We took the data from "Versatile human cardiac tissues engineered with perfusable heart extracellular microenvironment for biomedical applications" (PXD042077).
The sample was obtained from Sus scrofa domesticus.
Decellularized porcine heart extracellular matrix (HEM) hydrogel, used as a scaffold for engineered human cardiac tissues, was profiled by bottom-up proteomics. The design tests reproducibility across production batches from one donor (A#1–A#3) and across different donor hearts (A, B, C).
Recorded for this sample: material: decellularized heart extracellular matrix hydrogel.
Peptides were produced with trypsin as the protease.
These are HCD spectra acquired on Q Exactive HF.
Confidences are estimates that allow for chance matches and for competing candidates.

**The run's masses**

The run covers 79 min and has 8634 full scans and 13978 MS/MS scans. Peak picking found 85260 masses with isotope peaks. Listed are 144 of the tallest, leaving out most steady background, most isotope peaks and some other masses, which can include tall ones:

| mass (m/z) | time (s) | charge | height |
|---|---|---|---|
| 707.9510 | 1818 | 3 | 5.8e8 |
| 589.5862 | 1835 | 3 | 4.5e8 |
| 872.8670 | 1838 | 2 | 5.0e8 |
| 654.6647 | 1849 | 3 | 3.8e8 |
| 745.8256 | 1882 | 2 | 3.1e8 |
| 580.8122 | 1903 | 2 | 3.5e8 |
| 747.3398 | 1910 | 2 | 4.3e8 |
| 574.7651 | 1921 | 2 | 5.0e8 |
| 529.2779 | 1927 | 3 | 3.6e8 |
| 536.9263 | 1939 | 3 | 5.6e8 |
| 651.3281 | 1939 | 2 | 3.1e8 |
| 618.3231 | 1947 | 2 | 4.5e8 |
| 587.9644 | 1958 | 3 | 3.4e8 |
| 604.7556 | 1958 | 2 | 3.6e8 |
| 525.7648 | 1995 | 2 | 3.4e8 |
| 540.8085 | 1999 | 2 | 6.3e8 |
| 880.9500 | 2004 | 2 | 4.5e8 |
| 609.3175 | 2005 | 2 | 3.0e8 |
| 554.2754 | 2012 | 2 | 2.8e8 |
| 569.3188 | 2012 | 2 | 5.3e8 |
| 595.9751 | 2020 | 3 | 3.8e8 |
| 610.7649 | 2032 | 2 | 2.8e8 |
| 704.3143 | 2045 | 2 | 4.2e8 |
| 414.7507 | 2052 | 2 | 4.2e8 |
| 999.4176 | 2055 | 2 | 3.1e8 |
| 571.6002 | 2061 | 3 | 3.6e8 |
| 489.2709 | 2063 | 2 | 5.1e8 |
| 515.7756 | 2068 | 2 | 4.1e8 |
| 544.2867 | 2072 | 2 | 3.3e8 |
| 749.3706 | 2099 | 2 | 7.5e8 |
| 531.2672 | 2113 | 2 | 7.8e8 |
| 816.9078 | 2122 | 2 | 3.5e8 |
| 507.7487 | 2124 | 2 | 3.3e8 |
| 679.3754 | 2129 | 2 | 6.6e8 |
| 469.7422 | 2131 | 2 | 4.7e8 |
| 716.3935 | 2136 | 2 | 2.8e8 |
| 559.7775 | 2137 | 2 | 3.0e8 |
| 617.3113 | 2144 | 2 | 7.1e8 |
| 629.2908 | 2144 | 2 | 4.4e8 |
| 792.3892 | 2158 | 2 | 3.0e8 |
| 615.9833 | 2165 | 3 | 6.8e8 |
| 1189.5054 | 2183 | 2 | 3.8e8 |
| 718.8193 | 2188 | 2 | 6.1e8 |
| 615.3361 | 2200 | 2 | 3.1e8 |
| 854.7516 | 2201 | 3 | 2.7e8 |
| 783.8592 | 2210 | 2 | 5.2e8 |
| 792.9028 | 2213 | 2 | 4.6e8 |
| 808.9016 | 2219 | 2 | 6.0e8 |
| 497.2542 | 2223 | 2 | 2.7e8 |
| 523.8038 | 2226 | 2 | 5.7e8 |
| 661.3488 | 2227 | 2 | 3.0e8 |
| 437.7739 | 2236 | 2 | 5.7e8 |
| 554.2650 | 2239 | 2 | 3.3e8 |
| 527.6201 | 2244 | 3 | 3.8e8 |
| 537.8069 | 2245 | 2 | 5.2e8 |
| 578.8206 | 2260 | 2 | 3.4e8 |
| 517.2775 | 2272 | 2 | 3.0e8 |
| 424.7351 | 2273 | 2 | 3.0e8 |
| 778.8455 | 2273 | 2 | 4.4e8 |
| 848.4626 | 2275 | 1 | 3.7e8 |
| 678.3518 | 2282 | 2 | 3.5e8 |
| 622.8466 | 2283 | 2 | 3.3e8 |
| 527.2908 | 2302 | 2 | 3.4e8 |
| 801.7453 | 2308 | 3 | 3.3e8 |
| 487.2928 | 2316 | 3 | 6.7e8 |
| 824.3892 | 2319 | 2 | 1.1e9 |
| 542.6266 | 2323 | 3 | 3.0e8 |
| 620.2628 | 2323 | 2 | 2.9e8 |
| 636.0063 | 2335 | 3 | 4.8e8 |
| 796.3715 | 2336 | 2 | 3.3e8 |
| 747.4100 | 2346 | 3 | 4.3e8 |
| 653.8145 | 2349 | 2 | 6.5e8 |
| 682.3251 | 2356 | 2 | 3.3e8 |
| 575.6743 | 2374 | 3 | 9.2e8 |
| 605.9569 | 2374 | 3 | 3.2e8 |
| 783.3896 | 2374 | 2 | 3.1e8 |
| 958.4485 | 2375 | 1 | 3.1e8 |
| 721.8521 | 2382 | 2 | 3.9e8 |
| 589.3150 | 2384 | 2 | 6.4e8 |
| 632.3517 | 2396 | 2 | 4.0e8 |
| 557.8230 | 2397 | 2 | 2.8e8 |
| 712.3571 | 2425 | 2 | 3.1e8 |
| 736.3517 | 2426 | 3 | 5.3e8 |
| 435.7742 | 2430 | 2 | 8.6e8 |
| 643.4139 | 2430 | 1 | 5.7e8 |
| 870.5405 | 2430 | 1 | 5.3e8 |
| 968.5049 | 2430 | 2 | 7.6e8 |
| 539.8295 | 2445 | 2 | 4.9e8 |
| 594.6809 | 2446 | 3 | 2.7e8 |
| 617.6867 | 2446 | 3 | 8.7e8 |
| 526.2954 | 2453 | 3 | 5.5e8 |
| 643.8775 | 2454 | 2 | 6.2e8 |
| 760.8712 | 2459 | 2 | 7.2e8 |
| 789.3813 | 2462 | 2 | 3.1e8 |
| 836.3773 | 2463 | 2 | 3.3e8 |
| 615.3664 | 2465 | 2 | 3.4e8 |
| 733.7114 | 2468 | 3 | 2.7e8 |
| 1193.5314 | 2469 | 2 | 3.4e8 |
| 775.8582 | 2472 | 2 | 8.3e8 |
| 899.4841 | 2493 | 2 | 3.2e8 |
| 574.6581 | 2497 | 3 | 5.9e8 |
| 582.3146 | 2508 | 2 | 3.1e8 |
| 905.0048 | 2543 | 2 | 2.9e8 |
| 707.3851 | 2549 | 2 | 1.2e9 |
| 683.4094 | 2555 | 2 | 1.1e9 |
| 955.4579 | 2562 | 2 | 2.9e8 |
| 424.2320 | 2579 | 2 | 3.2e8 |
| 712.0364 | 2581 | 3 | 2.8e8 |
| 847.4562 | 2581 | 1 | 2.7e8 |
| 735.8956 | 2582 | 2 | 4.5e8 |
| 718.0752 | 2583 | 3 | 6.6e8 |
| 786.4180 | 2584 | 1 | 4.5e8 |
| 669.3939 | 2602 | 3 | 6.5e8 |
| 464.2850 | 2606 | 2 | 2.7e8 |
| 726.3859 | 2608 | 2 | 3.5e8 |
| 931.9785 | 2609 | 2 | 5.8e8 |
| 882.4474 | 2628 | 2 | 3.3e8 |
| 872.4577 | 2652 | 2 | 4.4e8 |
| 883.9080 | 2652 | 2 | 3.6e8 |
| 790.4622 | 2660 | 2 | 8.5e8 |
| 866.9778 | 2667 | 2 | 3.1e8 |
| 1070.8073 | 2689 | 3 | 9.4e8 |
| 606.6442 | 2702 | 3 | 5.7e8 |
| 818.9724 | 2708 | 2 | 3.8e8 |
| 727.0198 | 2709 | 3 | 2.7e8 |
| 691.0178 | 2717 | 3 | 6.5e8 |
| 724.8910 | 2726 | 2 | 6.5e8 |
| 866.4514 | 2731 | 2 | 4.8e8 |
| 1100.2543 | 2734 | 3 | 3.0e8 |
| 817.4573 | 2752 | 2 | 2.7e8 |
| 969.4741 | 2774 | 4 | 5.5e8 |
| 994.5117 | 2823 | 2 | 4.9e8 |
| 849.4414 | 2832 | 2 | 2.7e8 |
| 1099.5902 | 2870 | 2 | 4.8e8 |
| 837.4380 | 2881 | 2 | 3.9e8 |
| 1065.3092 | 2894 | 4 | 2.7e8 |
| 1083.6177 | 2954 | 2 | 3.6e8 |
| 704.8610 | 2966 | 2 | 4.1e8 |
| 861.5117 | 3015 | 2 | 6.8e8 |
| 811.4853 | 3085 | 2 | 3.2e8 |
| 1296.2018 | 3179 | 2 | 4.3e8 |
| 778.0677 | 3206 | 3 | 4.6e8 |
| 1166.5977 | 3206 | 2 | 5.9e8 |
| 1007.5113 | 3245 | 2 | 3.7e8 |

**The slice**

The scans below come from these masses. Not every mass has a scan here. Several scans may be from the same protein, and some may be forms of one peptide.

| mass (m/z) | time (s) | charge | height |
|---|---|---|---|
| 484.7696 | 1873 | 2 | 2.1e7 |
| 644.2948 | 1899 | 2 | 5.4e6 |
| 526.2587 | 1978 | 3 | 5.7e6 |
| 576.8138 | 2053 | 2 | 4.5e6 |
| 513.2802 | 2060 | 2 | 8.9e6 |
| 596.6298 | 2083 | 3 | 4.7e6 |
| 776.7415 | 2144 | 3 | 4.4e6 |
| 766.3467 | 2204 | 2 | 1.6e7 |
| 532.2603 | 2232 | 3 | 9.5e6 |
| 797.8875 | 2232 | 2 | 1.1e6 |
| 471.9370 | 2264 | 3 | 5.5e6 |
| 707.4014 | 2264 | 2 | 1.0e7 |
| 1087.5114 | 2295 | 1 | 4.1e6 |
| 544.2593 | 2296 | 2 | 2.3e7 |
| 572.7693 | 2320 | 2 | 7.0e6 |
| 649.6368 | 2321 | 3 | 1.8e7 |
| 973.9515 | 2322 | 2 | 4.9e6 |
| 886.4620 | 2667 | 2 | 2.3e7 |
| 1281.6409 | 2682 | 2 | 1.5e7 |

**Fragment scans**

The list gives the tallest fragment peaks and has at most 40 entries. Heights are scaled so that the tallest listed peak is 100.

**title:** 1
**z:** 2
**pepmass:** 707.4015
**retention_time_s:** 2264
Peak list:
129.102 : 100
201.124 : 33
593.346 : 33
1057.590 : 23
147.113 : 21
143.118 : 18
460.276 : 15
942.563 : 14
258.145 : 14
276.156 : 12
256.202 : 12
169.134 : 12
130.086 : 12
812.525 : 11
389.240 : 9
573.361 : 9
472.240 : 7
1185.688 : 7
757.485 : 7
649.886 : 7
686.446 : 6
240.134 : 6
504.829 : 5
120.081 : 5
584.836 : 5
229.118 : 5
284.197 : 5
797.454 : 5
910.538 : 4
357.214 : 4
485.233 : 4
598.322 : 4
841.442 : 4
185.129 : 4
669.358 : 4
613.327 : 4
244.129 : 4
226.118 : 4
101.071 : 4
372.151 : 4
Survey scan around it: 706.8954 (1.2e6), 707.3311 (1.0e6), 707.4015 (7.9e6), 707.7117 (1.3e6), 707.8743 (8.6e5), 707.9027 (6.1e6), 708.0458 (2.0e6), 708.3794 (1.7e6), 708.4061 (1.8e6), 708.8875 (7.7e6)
Matches:
1) DIKN(+0.98)GQALLALEK, near certain
From: Actin binding LIM protein 1 (A0A8D1MYB8)
Interpreted peaks: 129.10 y1-18; 201.12 a2; 593.35 y11^2; 1057.59 y10; 147.11 y1; 460.28 y4; 942.56 y9; 258.15 y2-18; 276.16 y2; 130.09 y1-17; 389.24 y3; 573.36 y5; 472.24 b4; 1185.69 y11; 757.49 y7; 649.89 y12^2; 686.45 y6; 584.84 y11-17^2; 229.12 b2; 357.21 b3; 841.44 b8; 185.13 internal AL; 244.13 internal KN(+0.98); 101.07 imm. Q; 372.15 internal N(+0.98)GQA

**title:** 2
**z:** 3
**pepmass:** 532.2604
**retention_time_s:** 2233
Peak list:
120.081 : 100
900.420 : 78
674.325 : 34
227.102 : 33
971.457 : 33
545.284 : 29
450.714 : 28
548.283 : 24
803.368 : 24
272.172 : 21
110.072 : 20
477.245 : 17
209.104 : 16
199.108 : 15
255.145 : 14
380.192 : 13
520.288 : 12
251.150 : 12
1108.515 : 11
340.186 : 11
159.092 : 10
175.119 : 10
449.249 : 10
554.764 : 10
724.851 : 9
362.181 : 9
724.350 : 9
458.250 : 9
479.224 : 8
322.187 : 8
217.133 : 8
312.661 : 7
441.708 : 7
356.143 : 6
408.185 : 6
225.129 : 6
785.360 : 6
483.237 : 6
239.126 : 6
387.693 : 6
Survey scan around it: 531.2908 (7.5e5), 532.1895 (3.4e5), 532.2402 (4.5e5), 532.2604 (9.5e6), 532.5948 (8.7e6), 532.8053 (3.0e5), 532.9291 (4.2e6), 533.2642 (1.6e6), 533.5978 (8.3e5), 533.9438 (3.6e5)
Matches:
1) FPELHAPEESWPR, near certain
From: Sorbin and SH3 domain-containing protein 1 isoform X1 (A0A481AWR3)
Interpreted peaks: 120.08 imm. F; 900.42 y7; 674.33 y5; 227.10 internal PE; 971.46 y8; 545.28 y4; 450.71 y7^2; 548.28 internal PELHA; 803.37 y6; 272.17 y2; 110.07 imm. H; 477.25 internal PELH; 209.10 internal HA; 199.11 internal PE-28; 255.15 y2-17; 380.19 internal ELH; 251.15 internal LH; 1108.52 y9; 340.19 internal PEL; 159.09 imm. W; 175.12 y1; 554.76 y9^2; 724.85 y12^2 iso1; 362.18 internal ELH-18; 724.35 y12^2; 458.25 y3; 322.19 internal LHA; 217.13 a2; 312.66 b5^2; 441.71 y7-18^2; 356.14 internal PEE; 785.36 y6-18; 483.24 y12^3

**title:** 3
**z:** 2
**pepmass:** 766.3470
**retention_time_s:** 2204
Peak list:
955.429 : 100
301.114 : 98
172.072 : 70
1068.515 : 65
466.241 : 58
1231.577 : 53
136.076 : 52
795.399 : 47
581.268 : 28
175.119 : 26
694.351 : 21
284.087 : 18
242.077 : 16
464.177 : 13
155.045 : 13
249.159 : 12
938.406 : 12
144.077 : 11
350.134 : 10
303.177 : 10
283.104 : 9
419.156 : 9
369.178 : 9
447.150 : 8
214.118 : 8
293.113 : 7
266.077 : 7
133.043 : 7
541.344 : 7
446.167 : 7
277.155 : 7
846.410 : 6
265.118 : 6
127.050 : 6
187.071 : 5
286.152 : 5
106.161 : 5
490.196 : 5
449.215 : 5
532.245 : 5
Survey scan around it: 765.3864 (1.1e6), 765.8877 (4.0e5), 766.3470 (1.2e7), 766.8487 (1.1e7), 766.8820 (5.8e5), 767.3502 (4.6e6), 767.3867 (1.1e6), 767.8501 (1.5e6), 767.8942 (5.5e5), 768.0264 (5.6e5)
Matches:
1) NGEYLC(+57.02)TLDYQR, near certain
From: Actin binding LIM protein 1 (A0A8D1MYB8)
Interpreted peaks: 955.43 y7; 301.11 b3; 172.07 b2; 1068.52 y8; 466.24 y3; 1231.58 y9; 136.08 imm. Y; 795.40 y6; 581.27 y4; 175.12 y1; 694.35 y5; 284.09 b3-17; 464.18 b4; 155.05 b2-17; 249.16 internal YL-28; 938.41 y7-17; 144.08 a2; 350.13 internal GEY; 303.18 y2; 283.10 b3-18; 447.15 b4-17; 293.11 internal EY; 133.04 imm. C(cam); 446.17 b4-18; 277.16 internal YL; 265.12 internal EY-28; 187.07 internal GE; 286.15 y2-17; 490.20 internal C(+57.02)TLD; 449.22 y3-17

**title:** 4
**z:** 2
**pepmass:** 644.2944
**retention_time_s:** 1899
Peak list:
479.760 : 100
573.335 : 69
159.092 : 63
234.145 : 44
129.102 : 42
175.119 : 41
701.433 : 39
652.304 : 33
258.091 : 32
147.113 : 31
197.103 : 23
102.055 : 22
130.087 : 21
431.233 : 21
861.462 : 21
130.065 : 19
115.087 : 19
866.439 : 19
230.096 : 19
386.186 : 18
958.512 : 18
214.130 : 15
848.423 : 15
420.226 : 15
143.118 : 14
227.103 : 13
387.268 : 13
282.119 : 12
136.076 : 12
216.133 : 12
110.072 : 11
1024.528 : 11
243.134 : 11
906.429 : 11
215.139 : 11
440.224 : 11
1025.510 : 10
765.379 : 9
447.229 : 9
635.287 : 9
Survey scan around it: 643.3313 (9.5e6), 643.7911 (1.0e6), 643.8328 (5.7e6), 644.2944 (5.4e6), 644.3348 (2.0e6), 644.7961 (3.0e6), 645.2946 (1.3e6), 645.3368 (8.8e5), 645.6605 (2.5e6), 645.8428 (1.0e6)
Matches:
1) C(+39.99)GEPC(+57.02)KGEVLR, likely
From: Actin binding LIM protein 1 (A0A8D1MYB8), if the peptide is right
Interpreted peaks: 479.76 y8^2; 573.34 y5; 175.12 y1; 701.43 y6; 102.06 imm. E; 431.23 y7^2; 861.46 y7; 386.19 internal PC(+57.02)K; 958.51 y8; 387.27 y3; 635.29 prec-18^2

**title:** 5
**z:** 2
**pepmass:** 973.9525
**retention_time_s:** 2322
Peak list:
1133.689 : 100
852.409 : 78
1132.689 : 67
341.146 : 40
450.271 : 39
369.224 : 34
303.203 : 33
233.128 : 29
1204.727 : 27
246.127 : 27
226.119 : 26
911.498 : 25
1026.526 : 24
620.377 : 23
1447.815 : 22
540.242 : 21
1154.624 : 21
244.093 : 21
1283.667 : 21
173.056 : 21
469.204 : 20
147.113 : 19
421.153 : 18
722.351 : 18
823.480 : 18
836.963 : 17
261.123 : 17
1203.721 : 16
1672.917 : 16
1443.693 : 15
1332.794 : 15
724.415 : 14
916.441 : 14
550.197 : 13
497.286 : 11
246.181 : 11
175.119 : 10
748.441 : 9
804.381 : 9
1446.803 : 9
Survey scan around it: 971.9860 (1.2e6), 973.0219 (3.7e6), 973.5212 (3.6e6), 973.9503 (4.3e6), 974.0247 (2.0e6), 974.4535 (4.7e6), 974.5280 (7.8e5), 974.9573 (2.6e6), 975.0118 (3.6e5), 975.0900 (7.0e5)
Matches:
1) DGAPYC(+57.02)EKDYQGLFGVK, near certain
From: Actin binding LIM protein 1 (A0A8D1MYB8)
Interpreted peaks: 852.41 y14^2; 341.15 b4; 450.27 y4; 303.20 y3; 233.13 internal PY-28; 226.12 internal GAP; 911.50 y8; 1026.53 y9; 620.38 y6; 1154.62 y10; 244.09 b3; 1283.67 y11; 173.06 b2; 147.11 y1; 421.15 internal PYC(+57.02); 722.35 y12^2; 261.12 internal PY; 1443.69 y12; 916.44 y16^2; 550.20 internal PYC(+57.02)E; 246.18 y2; 748.44 y7
Likely interfering peptide: C(+57.02)LPQDQAPLVVQVQPPR [z=2] - 175.12 y1; 369.22 y3; 497.29 y4; 724.42 y6; 823.48 y7; 1132.69 y10; 1203.72 y11; 1446.80 y13

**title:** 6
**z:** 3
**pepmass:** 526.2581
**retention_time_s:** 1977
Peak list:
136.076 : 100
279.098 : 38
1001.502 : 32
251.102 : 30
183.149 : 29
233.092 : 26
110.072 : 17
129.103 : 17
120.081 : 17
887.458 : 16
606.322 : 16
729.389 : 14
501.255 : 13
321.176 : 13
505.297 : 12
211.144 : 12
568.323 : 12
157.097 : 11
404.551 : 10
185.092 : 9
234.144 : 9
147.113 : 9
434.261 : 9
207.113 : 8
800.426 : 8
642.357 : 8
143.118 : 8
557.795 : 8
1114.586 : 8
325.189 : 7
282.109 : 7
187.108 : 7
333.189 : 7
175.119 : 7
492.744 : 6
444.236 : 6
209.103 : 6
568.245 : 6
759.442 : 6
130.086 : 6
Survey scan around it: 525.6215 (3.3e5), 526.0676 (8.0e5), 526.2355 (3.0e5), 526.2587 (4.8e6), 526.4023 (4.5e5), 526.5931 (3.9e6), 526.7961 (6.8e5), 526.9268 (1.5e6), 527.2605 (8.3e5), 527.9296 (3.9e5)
Matches:
1) YDSPINSASHALSSK, near certain
From: Actin binding LIM protein 1 (A0A8D1MYB8)
Interpreted peaks: 136.08 imm. Y; 279.10 b2; 1001.50 y10; 251.10 a2; 183.15 internal PI-28; 110.07 imm. H; 129.10 y1-18; 887.46 y9; 606.32 y12^2; 729.39 y7; 501.26 y10^2; 321.18 y3; 505.30 y5; 211.14 internal PI; 157.10 internal SP-28; 404.55 y12^3; 185.09 internal SP; 234.14 y2; 147.11 y1; 434.26 y4; 800.43 y8; 642.36 y6; 557.80 y11^2; 1114.59 y11; 325.19 internal PIN; 492.74 y10-17^2; 444.24 y9^2; 209.10 internal HA; 130.09 y1-17

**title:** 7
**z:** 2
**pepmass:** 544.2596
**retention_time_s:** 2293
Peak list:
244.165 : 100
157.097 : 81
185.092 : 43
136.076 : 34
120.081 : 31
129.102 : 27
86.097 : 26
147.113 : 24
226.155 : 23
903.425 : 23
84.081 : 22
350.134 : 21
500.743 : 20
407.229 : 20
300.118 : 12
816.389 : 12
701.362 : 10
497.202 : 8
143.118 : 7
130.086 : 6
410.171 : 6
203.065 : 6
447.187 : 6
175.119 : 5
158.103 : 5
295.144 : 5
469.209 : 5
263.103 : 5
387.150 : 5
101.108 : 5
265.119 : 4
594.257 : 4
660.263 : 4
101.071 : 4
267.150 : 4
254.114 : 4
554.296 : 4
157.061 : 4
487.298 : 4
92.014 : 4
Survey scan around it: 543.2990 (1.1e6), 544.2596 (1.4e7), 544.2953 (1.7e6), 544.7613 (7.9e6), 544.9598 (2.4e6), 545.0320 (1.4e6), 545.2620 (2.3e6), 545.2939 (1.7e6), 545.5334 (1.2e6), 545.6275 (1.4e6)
Matches:
1) SPSDFFYPK, near certain
From: Actin binding LIM protein 1 (A0A8D1MYB8)
Interpreted peaks: 244.17 y2; 157.10 a2; 185.09 b2; 136.08 imm. Y; 120.08 imm. F; 129.10 y1-18; 147.11 y1; 226.16 y2-18; 903.43 y7; 84.08 imm. K-17; 350.13 internal SDF; 500.74 y8^2; 407.23 y3; 300.12 internal PSD; 816.39 y6; 701.36 y5; 497.20 internal SDFF; 130.09 y1-17; 410.17 internal DFF; 203.07 internal SD; 447.19 internal PSDF; 158.10 a2 iso1; 295.14 internal FF; 263.10 internal DF; 387.15 b4; 101.11 imm. K; 594.26 internal PSDFF; 267.15 internal FF-28; 254.11 b3-18; 554.30 y4

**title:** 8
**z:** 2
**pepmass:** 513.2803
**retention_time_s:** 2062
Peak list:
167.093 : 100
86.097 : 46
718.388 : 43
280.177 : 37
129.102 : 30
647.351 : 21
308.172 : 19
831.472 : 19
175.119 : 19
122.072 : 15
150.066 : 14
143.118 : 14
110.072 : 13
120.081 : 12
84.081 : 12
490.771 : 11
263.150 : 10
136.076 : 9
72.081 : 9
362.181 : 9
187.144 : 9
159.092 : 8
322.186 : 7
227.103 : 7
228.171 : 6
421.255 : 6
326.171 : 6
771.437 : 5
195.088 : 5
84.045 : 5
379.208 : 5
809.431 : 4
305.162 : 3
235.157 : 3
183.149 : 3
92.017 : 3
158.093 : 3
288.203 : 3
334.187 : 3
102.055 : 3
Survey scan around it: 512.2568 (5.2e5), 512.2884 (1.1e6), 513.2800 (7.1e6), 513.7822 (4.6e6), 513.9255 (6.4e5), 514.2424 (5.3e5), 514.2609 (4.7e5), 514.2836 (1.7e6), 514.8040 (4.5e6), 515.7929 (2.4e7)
Matches:
1) (+57.02)-HLAPEVFR, toss-up
2) H(+57.02)LAPEVFR, toss-up
Positional isomers that this scan does not fully resolve.
From: Actin binding LIM protein 1 (A0A8D1MYB8)
Interpreted peaks for the first candidate: 167.09 a1; 86.10 imm. L/I; 718.39 y6; 280.18 a2; 647.35 y5; 308.17 b2; 831.47 y7; 175.12 y1; 110.07 imm. H; 120.08 imm. F; 72.08 imm. V; 322.19 y2; 227.10 internal PE; 421.26 y3; 326.17 internal PEV; 195.09 b1; 84.05 imm. E-18; 379.21 b3; 305.16 y2-17; 158.09 y1-17; 102.06 imm. E

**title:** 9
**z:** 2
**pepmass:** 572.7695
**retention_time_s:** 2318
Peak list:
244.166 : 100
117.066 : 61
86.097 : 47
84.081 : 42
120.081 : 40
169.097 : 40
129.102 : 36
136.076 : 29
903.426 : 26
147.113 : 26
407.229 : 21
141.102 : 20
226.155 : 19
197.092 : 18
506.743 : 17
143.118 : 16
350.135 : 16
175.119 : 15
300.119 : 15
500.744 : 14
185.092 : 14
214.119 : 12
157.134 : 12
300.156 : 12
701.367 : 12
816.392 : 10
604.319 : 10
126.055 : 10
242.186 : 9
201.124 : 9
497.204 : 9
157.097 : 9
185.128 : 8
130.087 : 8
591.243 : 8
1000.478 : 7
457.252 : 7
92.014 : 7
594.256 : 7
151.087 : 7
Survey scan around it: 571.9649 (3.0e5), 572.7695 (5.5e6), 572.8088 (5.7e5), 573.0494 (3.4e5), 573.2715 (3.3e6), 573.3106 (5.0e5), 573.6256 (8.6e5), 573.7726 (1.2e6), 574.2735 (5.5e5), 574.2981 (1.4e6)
Relative to scan 7, this peptide measures about 57.02 Da heavier. The peaks in common include that scan's y1, y2, y3, y5, y6, y7 and y8^2.
Matches:
1) (+57.02)-SPSDFFYPK, very likely
From: Actin binding LIM protein 1 (A0A8D1MYB8)
Interpreted peaks: 244.17 y2; 117.07 a1; 84.08 imm. K-17; 120.08 imm. F; 129.10 y1-18; 136.08 imm. Y; 903.43 y7; 147.11 y1; 407.23 y3; 226.16 y2-18; 350.14 internal SDF; 300.12 internal PSD; 500.74 y8^2; 185.09 internal PS; 214.12 a2; 701.37 y5; 816.39 y6; 497.20 internal SDFF; 157.10 internal PS-28; 130.09 y1-17; 591.24 b5; 1000.48 y8; 594.26 internal PSDFF

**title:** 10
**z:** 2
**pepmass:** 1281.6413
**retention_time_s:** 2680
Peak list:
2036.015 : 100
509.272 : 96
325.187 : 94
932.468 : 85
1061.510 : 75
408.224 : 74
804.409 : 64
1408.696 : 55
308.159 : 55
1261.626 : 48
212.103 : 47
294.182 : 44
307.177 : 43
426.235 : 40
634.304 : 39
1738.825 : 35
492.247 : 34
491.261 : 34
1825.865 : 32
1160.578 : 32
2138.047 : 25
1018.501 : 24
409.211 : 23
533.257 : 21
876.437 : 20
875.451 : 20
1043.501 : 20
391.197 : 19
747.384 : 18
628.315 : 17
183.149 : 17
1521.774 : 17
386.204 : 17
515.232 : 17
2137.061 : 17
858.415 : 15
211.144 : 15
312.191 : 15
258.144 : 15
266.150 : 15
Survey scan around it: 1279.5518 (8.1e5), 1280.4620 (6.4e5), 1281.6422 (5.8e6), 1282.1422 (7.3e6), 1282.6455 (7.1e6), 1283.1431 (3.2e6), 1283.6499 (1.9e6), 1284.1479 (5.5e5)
Matches:
1) NPLTTPLSGC(+57.02)LFTVEGAGLTEEQK, likely
Interpreted peaks: 2036.02 y19; 509.27 b5-18; 325.19 b3; 932.47 y9; 1061.51 y10; 408.22 b4-18; 804.41 y7; 1408.70 y13; 308.16 b3-17; 1261.63 y12; 212.10 b2; 294.18 internal PLT-18; 307.18 b3-18; 426.24 b4; 634.30 y5; 1738.83 y16; 1825.87 y17; 1160.58 y11; 2138.05 y20 iso1; 1018.50 y19^2; 409.21 b4-17; 533.26 y4; 875.45 y8; 1043.50 y10-18; 747.38 y6; 628.32 internal PLSGC(+57.02)L; 183.15 internal PL-28; 1521.77 y14; 386.20 y3-18; 515.23 internal PLSGC(+57.02); 2137.06 y20; 858.42 y8-17; 211.14 internal PL; 312.19 internal PLT; 258.14 y2-17

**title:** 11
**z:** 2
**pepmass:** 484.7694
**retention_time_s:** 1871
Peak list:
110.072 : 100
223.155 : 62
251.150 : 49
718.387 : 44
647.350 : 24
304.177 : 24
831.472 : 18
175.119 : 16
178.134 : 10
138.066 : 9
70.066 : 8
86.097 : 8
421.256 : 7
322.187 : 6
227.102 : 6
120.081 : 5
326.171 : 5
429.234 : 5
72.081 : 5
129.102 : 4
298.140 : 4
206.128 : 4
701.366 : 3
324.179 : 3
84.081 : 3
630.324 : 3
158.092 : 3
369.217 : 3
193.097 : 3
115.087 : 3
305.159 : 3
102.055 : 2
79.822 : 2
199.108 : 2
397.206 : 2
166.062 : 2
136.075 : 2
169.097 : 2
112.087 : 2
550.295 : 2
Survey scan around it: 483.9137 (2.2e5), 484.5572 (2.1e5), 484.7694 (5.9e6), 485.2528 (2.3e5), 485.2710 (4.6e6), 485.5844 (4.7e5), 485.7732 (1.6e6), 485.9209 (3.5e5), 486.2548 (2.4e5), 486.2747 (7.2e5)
Matches:
1) HLAPEVFR, near certain
From: Actin binding LIM protein 1 (A0A8D1MYB8)
Interpreted peaks: 110.07 imm. H; 223.16 a2; 251.15 b2; 718.39 y6; 647.35 b6; 304.18 b3-18; 831.47 y7; 175.12 y1; 70.07 imm. P; 86.10 imm. L/I; 421.26 y3; 322.19 b3; 227.10 internal PE; 120.08 imm. F; 326.17 internal PEV; 72.08 imm. V; 298.14 internal APE; 701.37 y6-17; 324.18 b6^2; 630.32 y5-17; 158.09 y1-17; 305.16 y2-17; 102.06 imm. E; 199.11 internal PE-28; 397.21 internal APEV; 169.10 internal AP; 112.09 imm. R-17; 550.30 y4

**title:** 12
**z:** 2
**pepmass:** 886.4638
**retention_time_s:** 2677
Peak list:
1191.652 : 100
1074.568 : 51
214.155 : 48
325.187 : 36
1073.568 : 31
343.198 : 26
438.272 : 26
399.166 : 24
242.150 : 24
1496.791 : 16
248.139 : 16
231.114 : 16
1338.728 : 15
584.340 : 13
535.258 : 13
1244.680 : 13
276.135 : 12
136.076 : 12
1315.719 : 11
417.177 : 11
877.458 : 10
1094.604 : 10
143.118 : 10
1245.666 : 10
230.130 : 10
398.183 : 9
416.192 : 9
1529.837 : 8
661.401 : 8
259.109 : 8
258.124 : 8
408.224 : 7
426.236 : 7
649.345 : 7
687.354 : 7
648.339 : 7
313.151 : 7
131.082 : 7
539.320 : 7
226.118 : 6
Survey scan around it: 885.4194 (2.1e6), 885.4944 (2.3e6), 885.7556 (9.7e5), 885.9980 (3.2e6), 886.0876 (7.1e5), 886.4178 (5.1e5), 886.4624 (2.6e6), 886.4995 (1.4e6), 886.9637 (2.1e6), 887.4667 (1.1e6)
Matches:
1) QFGTFPGNYVRPLYL, very likely
From: Sorbin and SH3 domain-containing protein 1 isoform X1 (A0A481AWR3)
Interpreted peaks: 1191.65 y10; 1496.79 y13; 248.14 a2; 1338.73 y11; 276.14 b2; 136.08 imm. Y; 417.18 b4-17; 877.46 prec-18^2; 1094.60 y9; 416.19 b4-18; 661.40 y5; 259.11 b2-17; 258.12 b2-18; 687.35 internal PGNYVR

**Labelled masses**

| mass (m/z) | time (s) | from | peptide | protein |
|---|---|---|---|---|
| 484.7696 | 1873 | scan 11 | HLAPEVFR | Actin binding LIM protein 1 (A0A8D1MYB8) |
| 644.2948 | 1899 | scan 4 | C(+39.99)GEPC(+57.02)KGEVLR (uncertain) | Actin binding LIM protein 1 (A0A8D1MYB8), if the peptide is right |
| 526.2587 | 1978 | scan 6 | YDSPINSASHALSSK | Actin binding LIM protein 1 (A0A8D1MYB8) |
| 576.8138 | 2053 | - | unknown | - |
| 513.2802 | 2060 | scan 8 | (+57.02)-HLAPEVFR (site uncertain) | Actin binding LIM protein 1 (A0A8D1MYB8) |
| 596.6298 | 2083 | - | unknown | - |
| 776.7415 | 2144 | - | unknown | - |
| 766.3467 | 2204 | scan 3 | NGEYLC(+57.02)TLDYQR | Actin binding LIM protein 1 (A0A8D1MYB8) |
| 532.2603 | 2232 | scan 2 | FPELHAPEESWPR | Sorbin and SH3 domain-containing protein 1 isoform X1 (A0A481AWR3) |
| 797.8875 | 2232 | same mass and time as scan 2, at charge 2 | FPELHAPEESWPR | Sorbin and SH3 domain-containing protein 1 isoform X1 (A0A481AWR3) |
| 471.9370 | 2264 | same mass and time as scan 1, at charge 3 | DIKN(+0.98)GQALLALEK | Actin binding LIM protein 1 (A0A8D1MYB8) |
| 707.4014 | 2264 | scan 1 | DIKN(+0.98)GQALLALEK | Actin binding LIM protein 1 (A0A8D1MYB8) |
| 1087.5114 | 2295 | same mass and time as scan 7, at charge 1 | SPSDFFYPK | Actin binding LIM protein 1 (A0A8D1MYB8) |
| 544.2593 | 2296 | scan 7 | SPSDFFYPK | Actin binding LIM protein 1 (A0A8D1MYB8) |
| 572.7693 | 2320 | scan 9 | (+57.02)-SPSDFFYPK | Actin binding LIM protein 1 (A0A8D1MYB8) |
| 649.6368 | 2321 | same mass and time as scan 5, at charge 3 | DGAPYC(+57.02)EKDYQGLFGVK | Actin binding LIM protein 1 (A0A8D1MYB8) |
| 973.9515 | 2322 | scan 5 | DGAPYC(+57.02)EKDYQGLFGVK | Actin binding LIM protein 1 (A0A8D1MYB8) |
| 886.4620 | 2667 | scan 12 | QFGTFPGNYVRPLYL | Sorbin and SH3 domain-containing protein 1 isoform X1 (A0A481AWR3) |
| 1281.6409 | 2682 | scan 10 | NPLTTPLSGC(+57.02)LFTVEGAGLTEEQK (uncertain) | - |

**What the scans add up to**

- Scans 1, 3, 5, 6, 7, 8, 9 and 11: 6 peptides of Actin binding LIM protein 1 (A0A8D1MYB8). These scans cover residues 71-82, 162-174, 198-214, 284-292, 638-652 and 743-750 of its 778 residues. Scan 4 may belong here too.
- Scans 2 and 12: 2 peptides of Sorbin and SH3 domain-containing protein 1 isoform X1 (A0A481AWR3). These scans cover residues 1119-1131 and 1295-1309 of its 1309 residues.